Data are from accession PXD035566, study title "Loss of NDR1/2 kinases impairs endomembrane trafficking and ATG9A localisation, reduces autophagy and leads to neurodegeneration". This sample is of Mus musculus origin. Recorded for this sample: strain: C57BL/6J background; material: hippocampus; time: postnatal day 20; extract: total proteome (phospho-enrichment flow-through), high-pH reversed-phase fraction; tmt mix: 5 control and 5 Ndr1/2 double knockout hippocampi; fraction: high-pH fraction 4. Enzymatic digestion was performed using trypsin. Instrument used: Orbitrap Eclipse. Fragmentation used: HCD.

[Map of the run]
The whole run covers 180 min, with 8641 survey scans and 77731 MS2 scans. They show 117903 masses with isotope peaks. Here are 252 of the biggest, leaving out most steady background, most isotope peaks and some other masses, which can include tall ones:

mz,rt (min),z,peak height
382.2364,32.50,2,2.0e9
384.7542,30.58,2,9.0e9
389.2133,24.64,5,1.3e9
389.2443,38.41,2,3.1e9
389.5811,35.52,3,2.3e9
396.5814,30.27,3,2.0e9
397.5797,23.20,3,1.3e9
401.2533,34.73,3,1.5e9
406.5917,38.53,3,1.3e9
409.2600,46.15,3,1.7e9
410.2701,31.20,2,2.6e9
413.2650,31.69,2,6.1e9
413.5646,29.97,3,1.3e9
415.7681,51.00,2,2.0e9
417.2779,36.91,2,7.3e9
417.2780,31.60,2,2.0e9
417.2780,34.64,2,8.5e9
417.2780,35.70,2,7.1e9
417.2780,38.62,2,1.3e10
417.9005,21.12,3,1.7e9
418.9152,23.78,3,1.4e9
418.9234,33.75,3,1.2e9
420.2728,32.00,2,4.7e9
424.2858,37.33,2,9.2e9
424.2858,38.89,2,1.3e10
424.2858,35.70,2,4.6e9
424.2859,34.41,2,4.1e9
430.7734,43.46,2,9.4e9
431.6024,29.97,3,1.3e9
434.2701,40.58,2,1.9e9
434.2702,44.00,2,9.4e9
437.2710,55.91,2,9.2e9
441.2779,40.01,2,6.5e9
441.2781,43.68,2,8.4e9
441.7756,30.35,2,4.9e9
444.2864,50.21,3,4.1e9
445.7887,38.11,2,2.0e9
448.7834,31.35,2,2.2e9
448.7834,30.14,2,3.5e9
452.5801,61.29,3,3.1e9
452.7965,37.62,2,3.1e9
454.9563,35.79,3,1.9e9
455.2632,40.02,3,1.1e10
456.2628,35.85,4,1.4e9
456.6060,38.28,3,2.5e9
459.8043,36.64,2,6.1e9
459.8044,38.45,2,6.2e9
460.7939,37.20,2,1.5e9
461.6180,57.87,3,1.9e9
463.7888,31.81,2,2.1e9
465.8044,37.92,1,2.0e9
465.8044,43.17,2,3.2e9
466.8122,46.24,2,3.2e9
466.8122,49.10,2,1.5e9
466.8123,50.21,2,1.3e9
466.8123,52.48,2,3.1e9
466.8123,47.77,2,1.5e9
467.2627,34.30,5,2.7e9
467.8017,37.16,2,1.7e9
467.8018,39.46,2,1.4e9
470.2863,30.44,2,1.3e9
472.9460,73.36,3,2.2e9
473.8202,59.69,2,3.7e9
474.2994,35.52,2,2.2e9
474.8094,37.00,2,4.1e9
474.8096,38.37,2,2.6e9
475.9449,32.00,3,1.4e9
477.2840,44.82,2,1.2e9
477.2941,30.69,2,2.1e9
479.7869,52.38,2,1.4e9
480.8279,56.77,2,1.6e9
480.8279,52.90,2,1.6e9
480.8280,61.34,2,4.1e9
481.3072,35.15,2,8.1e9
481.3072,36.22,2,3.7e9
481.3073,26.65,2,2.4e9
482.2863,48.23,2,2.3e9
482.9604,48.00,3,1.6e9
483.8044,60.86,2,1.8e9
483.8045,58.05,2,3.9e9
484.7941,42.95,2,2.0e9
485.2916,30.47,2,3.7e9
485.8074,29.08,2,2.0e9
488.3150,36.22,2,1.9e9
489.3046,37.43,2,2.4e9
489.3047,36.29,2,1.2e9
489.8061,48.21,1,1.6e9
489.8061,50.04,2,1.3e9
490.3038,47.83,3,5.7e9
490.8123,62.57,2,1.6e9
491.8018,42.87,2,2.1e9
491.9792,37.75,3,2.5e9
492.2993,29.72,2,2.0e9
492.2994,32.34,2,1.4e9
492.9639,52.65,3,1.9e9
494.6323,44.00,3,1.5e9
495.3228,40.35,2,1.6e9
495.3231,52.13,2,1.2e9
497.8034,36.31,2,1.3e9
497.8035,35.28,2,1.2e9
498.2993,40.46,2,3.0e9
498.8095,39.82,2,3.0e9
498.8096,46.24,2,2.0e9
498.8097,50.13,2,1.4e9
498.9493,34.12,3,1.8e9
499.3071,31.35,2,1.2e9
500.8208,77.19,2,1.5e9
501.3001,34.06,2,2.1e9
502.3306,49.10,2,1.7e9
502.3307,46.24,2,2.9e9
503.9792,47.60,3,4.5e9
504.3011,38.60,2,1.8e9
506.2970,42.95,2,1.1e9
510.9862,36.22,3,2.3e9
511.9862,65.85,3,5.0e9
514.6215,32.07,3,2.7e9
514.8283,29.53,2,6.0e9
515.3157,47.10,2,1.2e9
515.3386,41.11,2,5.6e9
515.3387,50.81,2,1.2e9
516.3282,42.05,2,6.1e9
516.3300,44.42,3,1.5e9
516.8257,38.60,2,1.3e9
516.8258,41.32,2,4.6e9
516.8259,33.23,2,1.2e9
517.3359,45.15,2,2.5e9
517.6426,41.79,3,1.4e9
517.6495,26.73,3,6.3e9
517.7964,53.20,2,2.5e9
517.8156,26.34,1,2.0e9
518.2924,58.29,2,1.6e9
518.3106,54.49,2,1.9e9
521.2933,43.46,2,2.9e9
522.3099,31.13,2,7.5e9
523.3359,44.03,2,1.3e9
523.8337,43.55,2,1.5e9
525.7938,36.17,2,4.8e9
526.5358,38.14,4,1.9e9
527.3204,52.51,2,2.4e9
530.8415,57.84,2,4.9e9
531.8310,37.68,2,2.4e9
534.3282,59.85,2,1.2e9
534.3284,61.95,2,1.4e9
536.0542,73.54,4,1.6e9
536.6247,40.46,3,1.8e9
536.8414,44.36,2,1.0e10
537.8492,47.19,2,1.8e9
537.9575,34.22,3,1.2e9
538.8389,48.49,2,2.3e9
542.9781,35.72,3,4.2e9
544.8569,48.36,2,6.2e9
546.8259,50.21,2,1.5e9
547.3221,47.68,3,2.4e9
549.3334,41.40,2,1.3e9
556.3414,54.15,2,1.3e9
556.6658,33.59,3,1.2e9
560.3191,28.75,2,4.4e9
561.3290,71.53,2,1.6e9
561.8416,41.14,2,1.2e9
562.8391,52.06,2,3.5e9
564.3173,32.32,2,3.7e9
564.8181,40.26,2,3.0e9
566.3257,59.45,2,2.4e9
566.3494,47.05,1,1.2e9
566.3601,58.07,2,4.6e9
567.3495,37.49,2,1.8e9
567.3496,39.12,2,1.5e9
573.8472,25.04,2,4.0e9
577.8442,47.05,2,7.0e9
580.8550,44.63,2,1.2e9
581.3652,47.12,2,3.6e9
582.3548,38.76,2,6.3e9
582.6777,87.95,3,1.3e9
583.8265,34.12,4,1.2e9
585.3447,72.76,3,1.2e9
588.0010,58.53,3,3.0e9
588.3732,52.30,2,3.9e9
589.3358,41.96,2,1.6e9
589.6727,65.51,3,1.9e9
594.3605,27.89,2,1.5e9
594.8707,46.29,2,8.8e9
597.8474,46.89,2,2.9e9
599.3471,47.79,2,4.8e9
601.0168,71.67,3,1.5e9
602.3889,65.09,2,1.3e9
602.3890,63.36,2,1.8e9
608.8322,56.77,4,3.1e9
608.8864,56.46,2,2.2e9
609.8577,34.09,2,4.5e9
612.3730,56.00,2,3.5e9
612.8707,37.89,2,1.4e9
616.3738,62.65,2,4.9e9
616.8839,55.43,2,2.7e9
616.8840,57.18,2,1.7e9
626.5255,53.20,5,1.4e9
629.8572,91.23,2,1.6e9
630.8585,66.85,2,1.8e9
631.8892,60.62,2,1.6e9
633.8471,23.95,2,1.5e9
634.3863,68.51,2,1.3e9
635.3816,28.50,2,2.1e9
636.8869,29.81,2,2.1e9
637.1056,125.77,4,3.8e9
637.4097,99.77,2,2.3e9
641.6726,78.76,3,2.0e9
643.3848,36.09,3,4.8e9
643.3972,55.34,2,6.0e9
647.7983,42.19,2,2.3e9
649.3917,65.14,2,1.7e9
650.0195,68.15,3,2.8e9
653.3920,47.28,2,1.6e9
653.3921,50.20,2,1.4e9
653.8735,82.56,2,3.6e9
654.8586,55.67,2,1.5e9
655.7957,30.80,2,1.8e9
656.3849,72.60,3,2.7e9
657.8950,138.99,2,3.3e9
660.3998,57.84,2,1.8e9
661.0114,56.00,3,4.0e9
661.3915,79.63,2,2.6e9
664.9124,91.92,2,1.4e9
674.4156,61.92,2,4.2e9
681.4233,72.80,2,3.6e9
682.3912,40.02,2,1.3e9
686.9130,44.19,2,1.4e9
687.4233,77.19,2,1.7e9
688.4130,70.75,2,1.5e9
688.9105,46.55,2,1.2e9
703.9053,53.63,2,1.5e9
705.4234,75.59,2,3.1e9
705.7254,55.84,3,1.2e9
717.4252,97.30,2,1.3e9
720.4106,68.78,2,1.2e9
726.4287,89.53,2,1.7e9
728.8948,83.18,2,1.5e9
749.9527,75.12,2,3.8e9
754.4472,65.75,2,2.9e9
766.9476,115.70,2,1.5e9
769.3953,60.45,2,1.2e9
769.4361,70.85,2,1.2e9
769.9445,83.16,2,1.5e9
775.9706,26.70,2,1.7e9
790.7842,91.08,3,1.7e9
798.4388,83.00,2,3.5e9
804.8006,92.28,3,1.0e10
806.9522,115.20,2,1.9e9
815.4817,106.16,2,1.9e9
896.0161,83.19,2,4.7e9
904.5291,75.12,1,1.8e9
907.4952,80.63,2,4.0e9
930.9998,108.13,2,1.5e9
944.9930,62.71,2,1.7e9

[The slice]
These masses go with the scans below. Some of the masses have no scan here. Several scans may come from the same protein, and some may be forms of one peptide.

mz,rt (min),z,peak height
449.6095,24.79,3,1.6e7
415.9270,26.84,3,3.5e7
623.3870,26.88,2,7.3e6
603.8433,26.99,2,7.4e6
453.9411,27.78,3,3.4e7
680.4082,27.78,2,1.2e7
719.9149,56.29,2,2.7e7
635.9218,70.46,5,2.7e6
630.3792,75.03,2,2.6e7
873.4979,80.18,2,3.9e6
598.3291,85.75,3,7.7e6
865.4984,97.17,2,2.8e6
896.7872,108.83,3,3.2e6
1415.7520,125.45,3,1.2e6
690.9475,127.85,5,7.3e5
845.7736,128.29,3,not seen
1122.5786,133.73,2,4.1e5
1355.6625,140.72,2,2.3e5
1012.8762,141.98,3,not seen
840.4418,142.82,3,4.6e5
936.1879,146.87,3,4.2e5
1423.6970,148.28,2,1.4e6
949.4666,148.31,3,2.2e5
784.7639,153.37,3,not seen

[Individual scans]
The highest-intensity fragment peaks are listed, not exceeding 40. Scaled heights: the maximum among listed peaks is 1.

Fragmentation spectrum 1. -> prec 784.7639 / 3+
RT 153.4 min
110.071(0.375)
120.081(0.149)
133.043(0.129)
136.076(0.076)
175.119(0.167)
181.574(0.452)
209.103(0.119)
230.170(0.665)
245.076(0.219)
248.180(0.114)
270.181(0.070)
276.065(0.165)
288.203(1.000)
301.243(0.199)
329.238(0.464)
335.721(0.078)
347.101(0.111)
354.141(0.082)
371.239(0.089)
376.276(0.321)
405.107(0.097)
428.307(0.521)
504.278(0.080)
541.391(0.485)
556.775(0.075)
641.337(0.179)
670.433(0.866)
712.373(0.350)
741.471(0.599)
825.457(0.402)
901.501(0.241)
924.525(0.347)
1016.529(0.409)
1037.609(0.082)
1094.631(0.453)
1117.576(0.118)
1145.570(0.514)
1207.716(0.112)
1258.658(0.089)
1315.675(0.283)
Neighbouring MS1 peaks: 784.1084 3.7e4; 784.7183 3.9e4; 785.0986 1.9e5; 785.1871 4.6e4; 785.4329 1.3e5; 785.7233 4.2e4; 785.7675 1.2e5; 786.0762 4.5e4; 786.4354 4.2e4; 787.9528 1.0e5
Leading candidate: (+229.16)-VVIEAC(+57.02)DELGIVLAHTDLR, 0.99
Source protein: Bifunctional purine biosynthesis protein ATIC (Atic, Q9CWJ9)
Annotation: 288.203 is y2, 670.433 is b4, 230.170 is tag ion, 741.471 is b5, 428.307 is b2, 1145.570 is b8, 541.391 is b3, 329.238 is b1, 1094.631 is y10, 1016.529 is b7, 825.457 is y7, 110.071 is imm H, 712.373 is y6, 924.525 is y8, 1315.675 is b10, 901.501 is b6, 245.076 is int DE, 301.243 is a1, 641.337 is y5, 175.119 is y1, 276.065 is int C(+57.02)D, 133.043 is imm C(cam), 209.103 is int AH, 1117.576 is a8, 1207.716 is y11, 347.101 is int AC(+57.02)D, 405.107 is int C(+57.02)DE, 1258.658 is b9, 354.141 is int HTD, 1037.609 is y9, 504.278 is y4, 270.181 is int GIV

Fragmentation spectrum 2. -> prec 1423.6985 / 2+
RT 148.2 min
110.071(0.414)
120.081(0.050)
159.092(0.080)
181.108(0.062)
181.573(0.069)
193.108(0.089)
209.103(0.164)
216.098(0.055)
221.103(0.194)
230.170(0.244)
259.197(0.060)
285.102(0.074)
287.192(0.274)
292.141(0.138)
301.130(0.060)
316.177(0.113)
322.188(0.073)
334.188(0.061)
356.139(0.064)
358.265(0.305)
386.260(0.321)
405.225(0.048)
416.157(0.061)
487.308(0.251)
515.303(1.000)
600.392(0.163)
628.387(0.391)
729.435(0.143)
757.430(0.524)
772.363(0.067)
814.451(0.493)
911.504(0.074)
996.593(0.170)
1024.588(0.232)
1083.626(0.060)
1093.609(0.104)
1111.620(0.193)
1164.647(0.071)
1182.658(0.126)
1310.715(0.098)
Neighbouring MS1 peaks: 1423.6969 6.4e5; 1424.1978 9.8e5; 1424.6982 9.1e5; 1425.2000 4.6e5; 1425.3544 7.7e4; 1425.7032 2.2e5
Leading candidate: (+229.16)-GVEIEGPLSAQTNWDIAHM(+15.99)ISGFE, 0.90
Source protein: Proteasome subunit beta type-4 (Psmb4, P99026)
Annotation: 515.303 is b3, 757.430 is b5, 814.451 is b6, 110.071 is imm H, 628.387 is b4, 386.260 is b2, 358.265 is a2, 287.192 is b1, 487.308 is a3, 230.170 is tag ion, 1024.588 is b8, 1111.620 is b9, 996.593 is a8, 209.103 is int AH, 600.392 is a4, 729.435 is a5, 1182.658 is b10, 1093.609 is b9-H2O, 1310.715 is b11, 159.092 is imm W, 285.102 is int HM(+15.99), 911.504 is b7, 322.188 is int IAH, 1164.647 is b10-H2O, 772.363 is y7-CH4SO, 356.139 is int AHM(+15.99), 181.108 is int AH-CO, 416.157 is int NWD, 259.197 is a1, 1083.626 is a9, 301.130 is int NW, 216.098 is int TN, 120.081 is imm F

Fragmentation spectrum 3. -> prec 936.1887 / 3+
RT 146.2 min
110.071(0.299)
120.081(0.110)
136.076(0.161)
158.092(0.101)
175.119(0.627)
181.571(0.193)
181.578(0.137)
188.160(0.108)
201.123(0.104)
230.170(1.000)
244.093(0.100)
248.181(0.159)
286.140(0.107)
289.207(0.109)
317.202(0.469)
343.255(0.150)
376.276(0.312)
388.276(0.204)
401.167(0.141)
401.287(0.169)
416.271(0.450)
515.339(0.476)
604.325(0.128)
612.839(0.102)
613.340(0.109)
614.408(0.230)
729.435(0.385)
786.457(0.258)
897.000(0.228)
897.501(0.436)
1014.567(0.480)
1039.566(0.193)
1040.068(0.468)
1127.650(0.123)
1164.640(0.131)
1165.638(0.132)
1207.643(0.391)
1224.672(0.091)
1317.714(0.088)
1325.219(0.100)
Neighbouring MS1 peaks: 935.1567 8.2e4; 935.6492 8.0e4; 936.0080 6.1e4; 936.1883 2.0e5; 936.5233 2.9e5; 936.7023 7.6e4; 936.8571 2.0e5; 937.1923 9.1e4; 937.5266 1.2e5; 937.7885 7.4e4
Leading candidate: not identified

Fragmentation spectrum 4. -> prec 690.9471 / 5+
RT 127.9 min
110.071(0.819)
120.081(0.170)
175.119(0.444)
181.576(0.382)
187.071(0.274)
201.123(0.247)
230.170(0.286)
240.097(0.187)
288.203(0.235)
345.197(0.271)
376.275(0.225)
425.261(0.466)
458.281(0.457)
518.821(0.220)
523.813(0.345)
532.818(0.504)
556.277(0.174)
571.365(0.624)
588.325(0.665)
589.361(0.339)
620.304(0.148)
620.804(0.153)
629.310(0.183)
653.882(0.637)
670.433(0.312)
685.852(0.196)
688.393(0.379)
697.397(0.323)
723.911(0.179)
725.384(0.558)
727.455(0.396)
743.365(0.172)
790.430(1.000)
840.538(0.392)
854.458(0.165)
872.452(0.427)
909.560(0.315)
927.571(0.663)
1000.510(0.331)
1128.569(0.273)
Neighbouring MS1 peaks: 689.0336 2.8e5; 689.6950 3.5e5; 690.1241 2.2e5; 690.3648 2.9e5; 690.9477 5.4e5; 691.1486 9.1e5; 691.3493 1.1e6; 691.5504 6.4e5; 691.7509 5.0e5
Leading candidate: (+229.16)-DILVGLSHLESADAGEEDLEQQFHYHLR, 0.99
Source protein: Mid1-interacting protein 1 (Mid1ip1, Q9CQ20)
Annotation: 790.430 is b13^2, 110.071 is imm H, 588.325 is y4, 927.571 is b7, 653.882 is b10^2, 571.365 is b3, 725.384 is y5, 532.818 is b8^2, 425.261 is y3, 458.281 is b2, 175.119 is y1, 872.452 is y6, 727.455 is b5, 840.538 is b6, 688.393 is b11-H2O^2, 523.813 is b8-H2O^2, 589.361 is b9^2, 1000.510 is y7, 697.397 is b11^2, 909.560 is b7-H2O, 670.433 is b4, 230.170 is tag ion, 187.071 is int AD, 1128.569 is y8, 345.197 is b1, 201.123 is int LS, 288.203 is y2, 685.852 is y10^2, 629.310 is y9^2, 723.911 is b12-H2O^2, 556.277 is y8-NH3^2, 743.365 is y11^2, 120.081 is imm F, 854.458 is b15^2, 620.804 is y9-H2O^2+i, 620.304 is y9-H2O^2

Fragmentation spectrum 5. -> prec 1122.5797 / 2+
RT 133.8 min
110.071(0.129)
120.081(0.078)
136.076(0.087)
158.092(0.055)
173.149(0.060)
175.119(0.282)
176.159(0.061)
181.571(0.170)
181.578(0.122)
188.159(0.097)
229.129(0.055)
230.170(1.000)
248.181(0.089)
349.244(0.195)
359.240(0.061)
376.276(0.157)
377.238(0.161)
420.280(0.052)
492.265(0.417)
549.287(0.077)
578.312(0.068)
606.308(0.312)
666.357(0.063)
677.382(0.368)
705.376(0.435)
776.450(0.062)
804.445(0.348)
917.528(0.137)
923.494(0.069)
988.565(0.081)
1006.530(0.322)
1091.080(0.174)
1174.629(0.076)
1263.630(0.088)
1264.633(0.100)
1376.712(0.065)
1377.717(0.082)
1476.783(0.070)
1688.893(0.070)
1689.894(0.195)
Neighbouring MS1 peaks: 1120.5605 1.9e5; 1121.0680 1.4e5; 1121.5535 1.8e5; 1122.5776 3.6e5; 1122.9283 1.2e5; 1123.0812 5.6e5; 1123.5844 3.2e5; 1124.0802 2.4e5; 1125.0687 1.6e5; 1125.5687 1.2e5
Leading candidate: (+229.16)-FDGGVVIAADM(+15.99)LGSYGSLAR, 0.99
Source protein: Proteasome subunit beta type-4 (Psmb4, P99026)
Annotation: 230.170 is tag ion, 705.376 is b5, 492.265 is b2, 677.382 is a5, 804.445 is b6, 1006.530 is y10-CH4SO, 606.308 is b4, 175.119 is y1, 349.244 is a1, 377.238 is b1, 917.528 is b7, 1264.633 is y13-CH4SO+i, 1263.630 is y13-CH4SO, 136.076 is imm Y, 1377.717 is y14-CH4SO+i, 988.565 is b8, 120.081 is imm F, 549.287 is b3, 1174.629 is b10, 1688.893 is y18-CH4SO, 923.494 is y9, 578.312 is a4, 1376.712 is y14-CH4SO, 666.357 is y6, 776.450 is a6, 359.240 is y3, 158.092 is y1-NH3, 229.129 is y2-NH3

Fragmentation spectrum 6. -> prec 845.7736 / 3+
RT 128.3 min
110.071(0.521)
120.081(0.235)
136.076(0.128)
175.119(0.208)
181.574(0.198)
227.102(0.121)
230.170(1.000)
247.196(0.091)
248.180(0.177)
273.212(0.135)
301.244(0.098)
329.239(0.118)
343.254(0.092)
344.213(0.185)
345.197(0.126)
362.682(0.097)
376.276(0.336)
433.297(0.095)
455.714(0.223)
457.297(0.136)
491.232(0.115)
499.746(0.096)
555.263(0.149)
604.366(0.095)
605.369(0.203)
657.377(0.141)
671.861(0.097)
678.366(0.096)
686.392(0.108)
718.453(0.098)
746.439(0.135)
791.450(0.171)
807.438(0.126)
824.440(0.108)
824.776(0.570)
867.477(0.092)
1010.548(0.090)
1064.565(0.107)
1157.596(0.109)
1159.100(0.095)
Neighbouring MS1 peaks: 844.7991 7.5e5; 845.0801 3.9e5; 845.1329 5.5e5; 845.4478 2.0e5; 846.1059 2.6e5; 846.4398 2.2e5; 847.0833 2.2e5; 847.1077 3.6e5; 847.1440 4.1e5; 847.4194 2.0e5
Leading candidate: (+229.16)-DAGLAVRDVSELTGFPEM(+15.99)LGGR, 0.60
Source protein: Bifunctional purine biosynthesis protein ATIC (Atic, Q9CWJ9), if the peptide is right
Annotation: 230.170 is tag ion, 120.081 is imm F, 175.119 is y1, 657.377 is b5, 345.197 is b1, 807.438 is b14^2, 824.440 is prec-CH4SO^3, 671.861 is b11^2, 1010.548 is b8-NH3

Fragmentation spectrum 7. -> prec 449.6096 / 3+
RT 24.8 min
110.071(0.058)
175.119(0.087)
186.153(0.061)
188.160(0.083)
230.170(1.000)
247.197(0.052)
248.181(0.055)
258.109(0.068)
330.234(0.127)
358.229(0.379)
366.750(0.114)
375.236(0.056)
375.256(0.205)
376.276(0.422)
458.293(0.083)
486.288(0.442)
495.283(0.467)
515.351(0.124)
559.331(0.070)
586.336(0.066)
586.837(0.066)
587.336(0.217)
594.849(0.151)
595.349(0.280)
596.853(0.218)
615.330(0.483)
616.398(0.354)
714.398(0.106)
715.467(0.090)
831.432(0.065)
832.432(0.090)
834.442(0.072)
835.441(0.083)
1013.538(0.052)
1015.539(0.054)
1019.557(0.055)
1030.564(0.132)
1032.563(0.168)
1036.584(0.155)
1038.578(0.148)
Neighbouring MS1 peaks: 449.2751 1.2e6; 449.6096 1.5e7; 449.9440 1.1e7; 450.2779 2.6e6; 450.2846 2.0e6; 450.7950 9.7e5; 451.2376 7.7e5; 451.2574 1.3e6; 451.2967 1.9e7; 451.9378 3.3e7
Leading candidate: (+229.16)-QQEVTRK(+229.16), 0.99
Source protein: Nuclear distribution protein nudE-like 1 (Ndel1, Q9ERR1)
Annotation: 230.170 is tag ion, 615.330 is b3, 486.288 is b2, 376.276 is y1, 358.229 is b1, 616.398 is y3-NH3, 587.336 is a3, 330.234 is a1, 515.351 is y2-NH3, 366.750 is y4^2, 714.398 is b4, 715.467 is y4-NH3, 458.293 is a2, 258.109 is int QE

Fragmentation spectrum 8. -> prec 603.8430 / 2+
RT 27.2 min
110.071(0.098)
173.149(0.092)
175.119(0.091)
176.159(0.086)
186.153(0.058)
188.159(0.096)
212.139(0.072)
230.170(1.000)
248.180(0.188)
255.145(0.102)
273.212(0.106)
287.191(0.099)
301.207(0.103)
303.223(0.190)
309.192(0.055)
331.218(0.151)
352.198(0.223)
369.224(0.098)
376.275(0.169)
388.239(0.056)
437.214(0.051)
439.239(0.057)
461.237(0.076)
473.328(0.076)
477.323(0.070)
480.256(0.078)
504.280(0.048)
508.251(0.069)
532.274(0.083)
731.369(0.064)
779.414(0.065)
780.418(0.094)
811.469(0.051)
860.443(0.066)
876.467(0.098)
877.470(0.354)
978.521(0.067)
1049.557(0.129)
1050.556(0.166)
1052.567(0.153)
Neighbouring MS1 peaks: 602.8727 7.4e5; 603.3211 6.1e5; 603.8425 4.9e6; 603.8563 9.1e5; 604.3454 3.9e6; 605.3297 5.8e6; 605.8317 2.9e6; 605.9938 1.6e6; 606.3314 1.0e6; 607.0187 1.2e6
Leading candidate: (+229.16)-TPPANGAPPR, 0.90
Source protein: Proline-rich transmembrane protein 2 (Prrt2, E9PUL5)
Annotation: 230.170 is tag ion, 352.198 is y3-NH3, 303.223 is a1, 331.218 is b1, 255.145 is y2-NH3, 369.224 is y3, 876.467 is y9, 175.119 is y1, 480.256 is y5-NH3, 508.251 is int PPANGA, 779.414 is y8, 437.214 is int PPANG

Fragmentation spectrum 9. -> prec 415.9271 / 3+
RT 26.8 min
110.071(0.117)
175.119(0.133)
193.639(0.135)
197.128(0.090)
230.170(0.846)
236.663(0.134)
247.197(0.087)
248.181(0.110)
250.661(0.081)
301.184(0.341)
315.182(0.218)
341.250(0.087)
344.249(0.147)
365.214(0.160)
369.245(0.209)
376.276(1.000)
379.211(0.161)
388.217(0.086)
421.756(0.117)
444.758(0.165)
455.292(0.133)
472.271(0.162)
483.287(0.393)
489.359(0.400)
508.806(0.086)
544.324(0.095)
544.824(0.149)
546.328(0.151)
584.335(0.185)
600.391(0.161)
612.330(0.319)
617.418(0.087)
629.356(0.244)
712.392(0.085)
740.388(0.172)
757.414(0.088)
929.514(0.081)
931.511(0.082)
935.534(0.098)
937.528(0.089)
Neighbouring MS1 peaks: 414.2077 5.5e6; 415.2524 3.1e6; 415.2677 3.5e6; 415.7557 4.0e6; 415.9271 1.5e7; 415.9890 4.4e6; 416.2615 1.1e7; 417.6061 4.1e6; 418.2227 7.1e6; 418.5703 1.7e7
Leading candidate: (+229.16)-RQDAGLK(+229.16), 0.90
Source protein: Dapper homolog 2 (Dact2, Q7TN08)
Annotation: 376.276 is y1, 230.170 is tag ion, 489.359 is y2, 612.330 is b3-NH3, 629.356 is b3, 315.182 is b3^2, 740.388 is b5-NH3, 600.391 is y4-NH3, 379.211 is b5^2, 193.639 is b1^2, 757.414 is b5, 617.418 is y4

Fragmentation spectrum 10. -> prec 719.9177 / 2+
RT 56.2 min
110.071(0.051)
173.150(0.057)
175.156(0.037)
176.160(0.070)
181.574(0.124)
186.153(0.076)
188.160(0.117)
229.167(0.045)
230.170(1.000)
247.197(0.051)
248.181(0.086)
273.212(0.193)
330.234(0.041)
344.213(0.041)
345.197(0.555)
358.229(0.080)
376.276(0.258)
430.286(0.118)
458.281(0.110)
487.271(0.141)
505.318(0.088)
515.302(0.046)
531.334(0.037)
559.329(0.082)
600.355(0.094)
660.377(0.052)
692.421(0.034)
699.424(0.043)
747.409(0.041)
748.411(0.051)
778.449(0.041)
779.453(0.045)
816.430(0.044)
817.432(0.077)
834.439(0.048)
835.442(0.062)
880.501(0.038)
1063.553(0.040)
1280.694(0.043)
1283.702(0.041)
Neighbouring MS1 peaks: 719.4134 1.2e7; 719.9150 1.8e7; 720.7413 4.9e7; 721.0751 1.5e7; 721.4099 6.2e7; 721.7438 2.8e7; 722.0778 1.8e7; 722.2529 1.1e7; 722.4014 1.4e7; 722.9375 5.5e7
Leading candidate: (+229.16)-DLTTSSVEK(+229.16) selected as M+1, 0.90; else (+229.16)-QELVYSNK(+229.16), 0.05
More than one peptide fits the precursor and some of the fragments.
Source protein: Microtubule-associated protein 1B (Map1b, P14873)
Annotation for the first candidate: 230.170 is tag ion, 345.197 is b1, 376.276 is y1, 430.286 is a2, 458.281 is b2, 505.318 is y2, 559.329 is b3, 817.432 is b6-H2O+i, 835.442 is b6+i, 660.377 is b4, 748.411 is b5+i, 834.439 is b6, 779.453 is y5+i, 816.430 is b6-H2O, 778.449 is y5, 747.409 is b5, 531.334 is a3

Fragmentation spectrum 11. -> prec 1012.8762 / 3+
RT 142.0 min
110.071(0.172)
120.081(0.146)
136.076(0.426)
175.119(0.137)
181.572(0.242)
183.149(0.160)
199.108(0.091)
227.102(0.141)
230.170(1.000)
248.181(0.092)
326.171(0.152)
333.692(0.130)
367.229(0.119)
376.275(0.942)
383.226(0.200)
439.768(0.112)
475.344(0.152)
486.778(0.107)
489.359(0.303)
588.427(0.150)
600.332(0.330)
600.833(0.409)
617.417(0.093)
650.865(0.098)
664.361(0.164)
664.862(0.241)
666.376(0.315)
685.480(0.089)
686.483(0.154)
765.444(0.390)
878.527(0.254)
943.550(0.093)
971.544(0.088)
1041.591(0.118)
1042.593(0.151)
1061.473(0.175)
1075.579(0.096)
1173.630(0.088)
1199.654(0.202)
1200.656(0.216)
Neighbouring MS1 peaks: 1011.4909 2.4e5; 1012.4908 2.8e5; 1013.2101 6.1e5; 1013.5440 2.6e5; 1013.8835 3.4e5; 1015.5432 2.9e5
Leading candidate: (+229.16)-RAEISNAIDQYVTGTIGEGEDLVK(+229.16), 0.90
Source protein: Bifunctional purine biosynthesis protein ATIC (Atic, Q9CWJ9)
Annotation: 230.170 is tag ion, 376.275 is y1, 136.076 is imm Y, 600.833 is b9^2+i, 600.332 is b9^2, 664.862 is y11-H2O^2, 1200.656 is b9+i, 1199.654 is b9, 664.361 is b10^2, 475.344 is y2, 588.427 is y3, 1075.579 is y8, 943.550 is a7, 971.544 is b7
Probable second peptide in the scan: (+229.16)-HGLEVIYMIEPIDEYC(+57.02)VQQLK(+229.16) [z=3] - 489.359 is y2, 617.417 is y3, 666.376 is b4, 765.444 is b5, 878.527 is b6, 1041.591 is b7

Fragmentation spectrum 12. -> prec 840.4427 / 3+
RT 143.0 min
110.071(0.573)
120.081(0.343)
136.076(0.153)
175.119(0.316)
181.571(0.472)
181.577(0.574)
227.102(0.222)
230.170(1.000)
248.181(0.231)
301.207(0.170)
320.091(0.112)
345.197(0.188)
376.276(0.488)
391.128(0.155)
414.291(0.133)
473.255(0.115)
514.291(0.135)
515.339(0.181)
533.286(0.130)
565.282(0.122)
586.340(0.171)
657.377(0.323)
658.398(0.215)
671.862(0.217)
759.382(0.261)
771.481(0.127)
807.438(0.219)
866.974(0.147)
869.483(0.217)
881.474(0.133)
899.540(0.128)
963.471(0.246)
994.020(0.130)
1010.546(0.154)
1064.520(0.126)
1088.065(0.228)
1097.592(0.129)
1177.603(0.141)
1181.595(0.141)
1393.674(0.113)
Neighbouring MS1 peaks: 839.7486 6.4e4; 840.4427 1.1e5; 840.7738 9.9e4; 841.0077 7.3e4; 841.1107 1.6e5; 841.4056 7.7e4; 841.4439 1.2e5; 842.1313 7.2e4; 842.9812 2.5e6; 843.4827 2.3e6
Leading candidate: (+229.16)-DAGLAVRDVSELTGFPEMLGGR, 0.99
Source protein: Bifunctional purine biosynthesis protein ATIC (Atic, Q9CWJ9)
Annotation: 230.170 is tag ion, 120.081 is imm F, 657.377 is b5, 175.119 is y1, 759.382 is y7, 963.471 is y9, 1088.065 is y21^2, 807.438 is b14^2, 671.862 is b11^2, 345.197 is b1, 586.340 is b4, 1010.546 is b8-NH3, 1177.603 is y11, 514.291 is b8^2, 533.286 is y5, 994.020 is b17^2, 1064.520 is y10, 473.255 is b3, 1393.674 is y13

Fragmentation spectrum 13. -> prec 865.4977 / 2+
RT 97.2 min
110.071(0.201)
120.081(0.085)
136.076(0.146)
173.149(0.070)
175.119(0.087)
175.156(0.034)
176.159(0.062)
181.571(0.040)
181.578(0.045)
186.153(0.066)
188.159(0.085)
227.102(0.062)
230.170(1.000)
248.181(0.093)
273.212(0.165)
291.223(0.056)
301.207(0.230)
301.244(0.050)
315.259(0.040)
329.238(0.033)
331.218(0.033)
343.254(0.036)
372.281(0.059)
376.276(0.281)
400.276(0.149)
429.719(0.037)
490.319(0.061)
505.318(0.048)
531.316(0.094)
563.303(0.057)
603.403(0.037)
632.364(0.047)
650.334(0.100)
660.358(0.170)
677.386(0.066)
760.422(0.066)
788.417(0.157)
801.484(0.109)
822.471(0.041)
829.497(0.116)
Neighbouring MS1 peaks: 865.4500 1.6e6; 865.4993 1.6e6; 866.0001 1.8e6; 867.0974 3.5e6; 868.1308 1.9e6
Leading candidate: (+229.16)-AVMEQIPEINK(+229.16), 0.99
Source protein: Exportin-5 (Xpo5, Q924C1)
Annotation: 230.170 is tag ion, 376.276 is y1, 301.207 is b1, 660.358 is b4, 273.212 is a1, 788.417 is b5, 400.276 is b2, 829.497 is y5, 531.316 is b3, 760.422 is a5, 490.319 is y2, 372.281 is a2, 632.364 is a4, 603.403 is y3

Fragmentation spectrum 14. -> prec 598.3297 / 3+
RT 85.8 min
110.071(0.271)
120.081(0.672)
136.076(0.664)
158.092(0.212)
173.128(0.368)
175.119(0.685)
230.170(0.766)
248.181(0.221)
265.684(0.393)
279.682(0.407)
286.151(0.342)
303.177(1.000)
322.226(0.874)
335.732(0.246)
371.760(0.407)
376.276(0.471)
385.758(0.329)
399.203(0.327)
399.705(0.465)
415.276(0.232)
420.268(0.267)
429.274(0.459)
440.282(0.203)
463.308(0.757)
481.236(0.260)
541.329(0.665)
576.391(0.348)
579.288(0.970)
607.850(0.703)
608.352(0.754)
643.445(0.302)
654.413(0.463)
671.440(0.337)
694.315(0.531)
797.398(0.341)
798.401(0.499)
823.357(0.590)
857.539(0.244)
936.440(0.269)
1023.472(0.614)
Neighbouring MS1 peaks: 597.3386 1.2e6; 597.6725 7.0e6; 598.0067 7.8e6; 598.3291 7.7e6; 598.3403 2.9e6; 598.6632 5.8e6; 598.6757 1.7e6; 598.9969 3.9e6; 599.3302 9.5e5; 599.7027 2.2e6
Leading candidate: (+229.16)-RATIVSLEDFEQR, 0.99
Source protein: Nuclear distribution protein nudE-like 1 (Ndel1, Q9ERR1)
Annotation: 303.177 is y2, 579.288 is y4, 230.170 is tag ion, 608.352 is b9^2+i, 607.850 is b9^2, 175.119 is y1, 120.081 is imm F, 541.329 is b3-NH3, 1023.472 is y8, 823.357 is y6, 694.315 is y5, 654.413 is b4-NH3, 429.274 is b6^2, 279.682 is b3^2, 286.151 is y2-NH3, 671.440 is b4, 385.758 is b5^2, 643.445 is a4, 936.440 is y7, 420.268 is b6-H2O^2, 857.539 is b6, 158.092 is y1-NH3, 440.282 is b2-NH3

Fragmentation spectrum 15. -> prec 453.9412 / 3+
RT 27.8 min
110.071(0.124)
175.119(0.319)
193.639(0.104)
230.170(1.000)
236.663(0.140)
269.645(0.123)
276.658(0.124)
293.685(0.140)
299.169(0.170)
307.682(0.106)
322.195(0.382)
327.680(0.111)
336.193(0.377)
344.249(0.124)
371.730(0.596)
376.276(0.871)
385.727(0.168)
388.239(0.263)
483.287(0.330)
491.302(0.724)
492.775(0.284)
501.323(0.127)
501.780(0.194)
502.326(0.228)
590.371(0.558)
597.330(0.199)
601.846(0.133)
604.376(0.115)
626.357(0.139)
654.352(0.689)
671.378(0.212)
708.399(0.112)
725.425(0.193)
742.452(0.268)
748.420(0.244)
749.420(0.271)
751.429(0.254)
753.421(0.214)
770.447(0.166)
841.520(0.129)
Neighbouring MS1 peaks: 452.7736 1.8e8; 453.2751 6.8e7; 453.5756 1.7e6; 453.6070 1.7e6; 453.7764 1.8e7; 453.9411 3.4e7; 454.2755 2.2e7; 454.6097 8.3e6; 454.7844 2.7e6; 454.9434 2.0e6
Leading candidate: (+229.16)-RNNGVVDK(+229.16), 0.99
Source protein: Bifunctional purine biosynthesis protein ATIC (Atic, Q9CWJ9)
Annotation: 230.170 is tag ion, 376.276 is y1, 491.302 is y2, 654.352 is b4-NH3, 590.371 is y3, 336.193 is b4^2, 483.287 is b2-NH3, 492.775 is b7^2, 742.452 is a5, 753.421 is b5-NH3, 671.378 is b4, 597.330 is b3-NH3, 299.169 is b3-NH3^2, 385.727 is b5^2, 770.447 is b5, 327.680 is b4-NH3^2, 307.682 is b3^2, 193.639 is b1^2

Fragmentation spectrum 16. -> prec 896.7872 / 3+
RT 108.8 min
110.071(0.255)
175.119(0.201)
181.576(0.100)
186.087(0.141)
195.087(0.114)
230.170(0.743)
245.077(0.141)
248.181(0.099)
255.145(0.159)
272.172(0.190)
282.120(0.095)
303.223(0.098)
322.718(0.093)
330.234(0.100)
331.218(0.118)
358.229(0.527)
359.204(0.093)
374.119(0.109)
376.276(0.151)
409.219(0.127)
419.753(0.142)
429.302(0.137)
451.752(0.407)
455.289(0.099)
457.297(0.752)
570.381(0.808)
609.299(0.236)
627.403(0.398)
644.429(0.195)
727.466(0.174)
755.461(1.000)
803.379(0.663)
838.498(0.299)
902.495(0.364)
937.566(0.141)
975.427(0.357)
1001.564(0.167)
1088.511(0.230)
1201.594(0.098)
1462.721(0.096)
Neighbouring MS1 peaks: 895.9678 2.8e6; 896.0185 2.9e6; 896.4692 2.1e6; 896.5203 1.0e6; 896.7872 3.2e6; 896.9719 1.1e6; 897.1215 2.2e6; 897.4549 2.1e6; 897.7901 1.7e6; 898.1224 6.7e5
Leading candidate: (+229.16)-QVLGQM(+15.99)VIDEELLGDGHSYSPR, 0.99
Source protein: Proteasome subunit beta type-4 (Psmb4, P99026)
Annotation: 755.461 is b5, 570.381 is b3, 457.297 is b2, 230.170 is tag ion, 803.379 is y7, 358.229 is b1, 627.403 is b4, 902.495 is b6, 975.427 is y9, 838.498 is b6-CH4SO, 110.071 is imm H, 609.299 is y5, 1088.511 is y10, 175.119 is y1, 272.172 is y2, 727.466 is a5, 1001.564 is b7, 255.145 is y2-NH3, 186.087 is int GQ, 245.077 is int DE, 937.566 is b7-CH4SO, 429.302 is a2, 195.087 is int GH, 374.119 is int DEE, 330.234 is a1, 1201.594 is y11, 282.120 is int GHS, 359.204 is y3

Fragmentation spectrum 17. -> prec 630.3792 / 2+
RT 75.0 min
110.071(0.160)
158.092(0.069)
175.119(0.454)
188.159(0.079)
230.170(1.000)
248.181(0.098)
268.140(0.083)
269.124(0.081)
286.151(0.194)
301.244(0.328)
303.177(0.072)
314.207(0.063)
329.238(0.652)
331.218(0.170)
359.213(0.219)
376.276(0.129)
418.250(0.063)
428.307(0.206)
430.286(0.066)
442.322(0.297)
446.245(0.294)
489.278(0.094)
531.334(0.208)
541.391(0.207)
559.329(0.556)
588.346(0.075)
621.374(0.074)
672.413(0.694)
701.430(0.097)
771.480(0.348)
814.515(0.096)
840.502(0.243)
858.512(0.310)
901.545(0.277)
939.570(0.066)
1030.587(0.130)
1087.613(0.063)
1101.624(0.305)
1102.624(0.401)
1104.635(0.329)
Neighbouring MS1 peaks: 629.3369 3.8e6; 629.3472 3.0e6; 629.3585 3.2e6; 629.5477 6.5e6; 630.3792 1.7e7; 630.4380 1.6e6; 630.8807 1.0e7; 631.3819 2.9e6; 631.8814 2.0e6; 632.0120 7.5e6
Leading candidate: (+229.16)-ESLLVSVQR, 0.99
Source protein: Nuclear distribution protein nudE-like 1 (Ndel1, Q9ERR1)
Annotation: 230.170 is tag ion, 672.413 is b4, 559.329 is b3, 175.119 is y1, 771.480 is b5, 858.512 is b6, 446.245 is b2, 901.545 is y8, 840.502 is b6-H2O, 359.213 is b1, 531.334 is a3, 286.151 is y2-NH3, 331.218 is a1, 701.430 is y6, 814.515 is y7, 489.278 is y4, 588.346 is y5, 621.374 is prec-H2O^2, 303.177 is y2, 158.092 is y1-NH3, 939.570 is b7-H2O, 418.250 is a2, 314.207 is int SLL

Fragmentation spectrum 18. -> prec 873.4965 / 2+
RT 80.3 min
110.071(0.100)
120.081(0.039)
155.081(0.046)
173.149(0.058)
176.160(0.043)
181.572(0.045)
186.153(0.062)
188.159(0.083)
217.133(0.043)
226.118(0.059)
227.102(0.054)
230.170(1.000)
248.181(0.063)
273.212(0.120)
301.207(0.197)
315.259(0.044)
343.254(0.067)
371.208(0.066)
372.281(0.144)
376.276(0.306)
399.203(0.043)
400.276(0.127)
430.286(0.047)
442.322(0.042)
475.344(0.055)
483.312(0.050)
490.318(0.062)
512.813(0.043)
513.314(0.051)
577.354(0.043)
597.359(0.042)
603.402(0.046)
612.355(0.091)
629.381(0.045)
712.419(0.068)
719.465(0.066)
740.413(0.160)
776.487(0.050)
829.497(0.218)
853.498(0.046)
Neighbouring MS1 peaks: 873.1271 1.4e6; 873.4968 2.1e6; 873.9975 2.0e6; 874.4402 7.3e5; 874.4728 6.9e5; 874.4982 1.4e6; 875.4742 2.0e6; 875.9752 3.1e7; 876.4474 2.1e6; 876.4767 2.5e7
Against scan 13, this peptide measures about 16.00 Da heavier. Shared peaks include that scan's b1, b2, y1, y2, y3 and y5.
Leading candidate: (+229.16)-AVM(+15.99)EQIPEINK(+229.16), 0.99
Source protein: Exportin-5 (Xpo5, Q924C1)
Annotation: 230.170 is tag ion, 376.276 is y1, 829.497 is y5, 301.207 is b1, 740.413 is b5-CH4SO, 372.281 is a2, 400.276 is b2, 273.212 is a1, 612.355 is b4-CH4SO, 490.318 is y2, 483.312 is b3-CH4SO, 603.402 is y3, 853.498 is b6-CH4SO

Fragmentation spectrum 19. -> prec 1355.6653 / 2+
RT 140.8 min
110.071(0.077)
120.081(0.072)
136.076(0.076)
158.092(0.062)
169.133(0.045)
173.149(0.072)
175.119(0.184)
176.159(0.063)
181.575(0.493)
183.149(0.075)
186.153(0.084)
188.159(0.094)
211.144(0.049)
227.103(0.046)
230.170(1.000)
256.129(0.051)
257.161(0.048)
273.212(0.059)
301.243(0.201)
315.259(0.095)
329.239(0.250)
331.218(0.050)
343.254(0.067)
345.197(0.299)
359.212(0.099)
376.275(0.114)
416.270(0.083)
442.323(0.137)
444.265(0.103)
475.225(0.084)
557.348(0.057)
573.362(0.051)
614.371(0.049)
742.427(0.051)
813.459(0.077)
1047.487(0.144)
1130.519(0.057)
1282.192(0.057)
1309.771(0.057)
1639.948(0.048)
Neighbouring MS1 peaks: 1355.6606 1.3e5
Leading candidate: (+229.16)-VLMEDDDLYSC(+57.02)VVENPISQVR, 0.90
Source protein: Hepatic and glial cell adhesion molecule (Hepacam, Q640R3)
Annotation: 230.170 is tag ion, 329.239 is b1, 301.243 is a1, 175.119 is y1, 1047.487 is b7, 442.323 is b2, 813.459 is y7, 136.076 is imm Y, 158.092 is y1-NH3, 573.362 is b3, 257.161 is y2-NH3

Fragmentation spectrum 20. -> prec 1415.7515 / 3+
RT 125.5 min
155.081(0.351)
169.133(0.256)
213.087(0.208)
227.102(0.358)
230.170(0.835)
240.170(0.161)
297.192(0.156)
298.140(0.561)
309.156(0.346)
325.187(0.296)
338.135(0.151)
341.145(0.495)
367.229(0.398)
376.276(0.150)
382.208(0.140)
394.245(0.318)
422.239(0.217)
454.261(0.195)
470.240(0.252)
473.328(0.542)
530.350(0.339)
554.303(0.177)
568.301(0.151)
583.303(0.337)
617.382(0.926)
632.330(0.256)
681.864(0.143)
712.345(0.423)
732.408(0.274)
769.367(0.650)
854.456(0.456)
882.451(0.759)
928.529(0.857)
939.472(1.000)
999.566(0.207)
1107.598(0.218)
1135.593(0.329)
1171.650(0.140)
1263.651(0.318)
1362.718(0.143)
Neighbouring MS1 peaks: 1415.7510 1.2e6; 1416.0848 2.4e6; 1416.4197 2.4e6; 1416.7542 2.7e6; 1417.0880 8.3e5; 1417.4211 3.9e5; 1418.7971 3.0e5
Leading candidate: (+229.16)-HSEEGLGPVQVVAEIPDQPEALQPGPGITAAPVDSGPK(+229.16), 0.90
Source protein: Proline-rich transmembrane protein 2 (Prrt2, E9PUL5)
Annotation: 939.472 is b7, 617.382 is y4, 928.529 is y7, 230.170 is tag ion, 882.451 is b6, 769.367 is b5, 298.140 is int PEA, 473.328 is y2, 341.145 is int PDQ, 854.456 is a6, 712.345 is b4, 367.229 is b1, 227.102 is int PE, 155.081 is int GP, 309.156 is int PGPG, 530.350 is y3, 583.303 is b3, 1135.593 is b9, 1263.651 is b10, 325.187 is int PVQ, 732.408 is y5, 632.330 is b10^2, 470.240 is b7^2, 1107.598 is a9, 422.239 is int PGPGI, 213.087 is int PD, 999.566 is y8, 454.261 is b2, 568.301 is b9^2, 376.276 is y1, 681.864 is b11^2, 1362.718 is b11, 1171.650 is y10, 382.208 is int GPVQ

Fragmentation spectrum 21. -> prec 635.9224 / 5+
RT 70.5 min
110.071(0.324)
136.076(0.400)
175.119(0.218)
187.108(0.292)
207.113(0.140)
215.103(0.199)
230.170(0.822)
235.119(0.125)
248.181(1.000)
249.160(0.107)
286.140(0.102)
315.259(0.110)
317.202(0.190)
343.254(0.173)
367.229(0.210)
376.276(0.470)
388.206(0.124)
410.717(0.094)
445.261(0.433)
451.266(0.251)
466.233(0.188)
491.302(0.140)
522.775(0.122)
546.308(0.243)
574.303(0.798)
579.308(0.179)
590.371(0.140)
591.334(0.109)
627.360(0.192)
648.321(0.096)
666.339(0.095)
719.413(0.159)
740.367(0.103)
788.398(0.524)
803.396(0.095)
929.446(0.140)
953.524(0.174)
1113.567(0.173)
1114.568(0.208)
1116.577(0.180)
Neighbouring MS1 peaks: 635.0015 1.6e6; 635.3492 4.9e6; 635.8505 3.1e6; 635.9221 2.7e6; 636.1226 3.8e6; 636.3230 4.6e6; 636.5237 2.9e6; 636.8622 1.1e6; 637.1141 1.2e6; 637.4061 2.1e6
Leading candidate: none found

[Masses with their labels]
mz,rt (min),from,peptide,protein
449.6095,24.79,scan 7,(+229.16)-QQEVTRK(+229.16),Ndel1
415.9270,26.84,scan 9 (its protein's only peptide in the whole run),(+229.16)-RQDAGLK(+229.16),Dact2 (rests on one peptide)
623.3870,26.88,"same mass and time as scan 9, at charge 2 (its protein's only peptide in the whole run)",(+229.16)-RQDAGLK(+229.16),Dact2 (rests on one peptide)
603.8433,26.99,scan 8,(+229.16)-TPPANGAPPR,Prrt2
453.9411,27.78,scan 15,(+229.16)-RNNGVVDK(+229.16),Atic
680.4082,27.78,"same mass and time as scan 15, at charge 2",(+229.16)-RNNGVVDK(+229.16),Atic
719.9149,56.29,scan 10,(+229.16)-DLTTSSVEK(+229.16) selected as M+1,Map1b
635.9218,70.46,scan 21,unassigned,-
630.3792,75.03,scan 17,(+229.16)-ESLLVSVQR,Ndel1
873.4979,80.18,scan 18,(+229.16)-AVM(+15.99)EQIPEINK(+229.16),Xpo5
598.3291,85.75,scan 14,(+229.16)-RATIVSLEDFEQR,Ndel1
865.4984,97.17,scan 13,(+229.16)-AVMEQIPEINK(+229.16),Xpo5
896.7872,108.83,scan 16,(+229.16)-QVLGQM(+15.99)VIDEELLGDGHSYSPR,Psmb4
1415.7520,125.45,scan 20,(+229.16)-HSEEGLGPVQVVAEIPDQPEALQPGPGITAAPVDSGPK(+229.16),Prrt2
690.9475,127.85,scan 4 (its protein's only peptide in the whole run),(+229.16)-DILVGLSHLESADAGEEDLEQQFHYHLR,Mid1ip1 (rests on one peptide)
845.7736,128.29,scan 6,(+229.16)-DAGLAVRDVSELTGFPEM(+15.99)LGGR (uncertain),"Atic, if the peptide is right"
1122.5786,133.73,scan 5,(+229.16)-FDGGVVIAADM(+15.99)LGSYGSLAR,Psmb4
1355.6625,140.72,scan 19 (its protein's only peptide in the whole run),(+229.16)-VLMEDDDLYSC(+57.02)VVENPISQVR,Hepacam (rests on one peptide)
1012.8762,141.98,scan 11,(+229.16)-RAEISNAIDQYVTGTIGEGEDLVK(+229.16),Atic
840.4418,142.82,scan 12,(+229.16)-DAGLAVRDVSELTGFPEMLGGR,Atic
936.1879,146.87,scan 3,unassigned,-
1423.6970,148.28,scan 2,(+229.16)-GVEIEGPLSAQTNWDIAHM(+15.99)ISGFE,Psmb4
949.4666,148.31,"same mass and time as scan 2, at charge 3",(+229.16)-GVEIEGPLSAQTNWDIAHM(+15.99)ISGFE,Psmb4
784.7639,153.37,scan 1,(+229.16)-VVIEAC(+57.02)DELGIVLAHTDLR,Atic

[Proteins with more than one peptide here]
- Scans 1, 11, 12 and 15: 4 peptides of Bifunctional purine biosynthesis protein ATIC (Atic, Q9CWJ9). These scans cover residues 43-64, 390-397, 484-507 and 570-588 of its 592 residues. Scan 6 may belong here too.
- Scans 2, 5 and 16: 3 peptides of Proteasome subunit beta type-4 (Psmb4, P99026). These scans cover residues 61-80, 110-131 and 241-264 of its 264 residues.
- Scans 7, 14 and 17: 3 peptides of Nuclear distribution protein nudE-like 1 (Ndel1, Q9ERR1). These scans cover residues 130-142, 161-169 and 187-193 of its 345 residues.
- Scans 8 and 20: 2 peptides of Proline-rich transmembrane protein 2 (Prrt2, E9PUL5). These scans cover residues 27-64 and 214-223 of its 346 residues.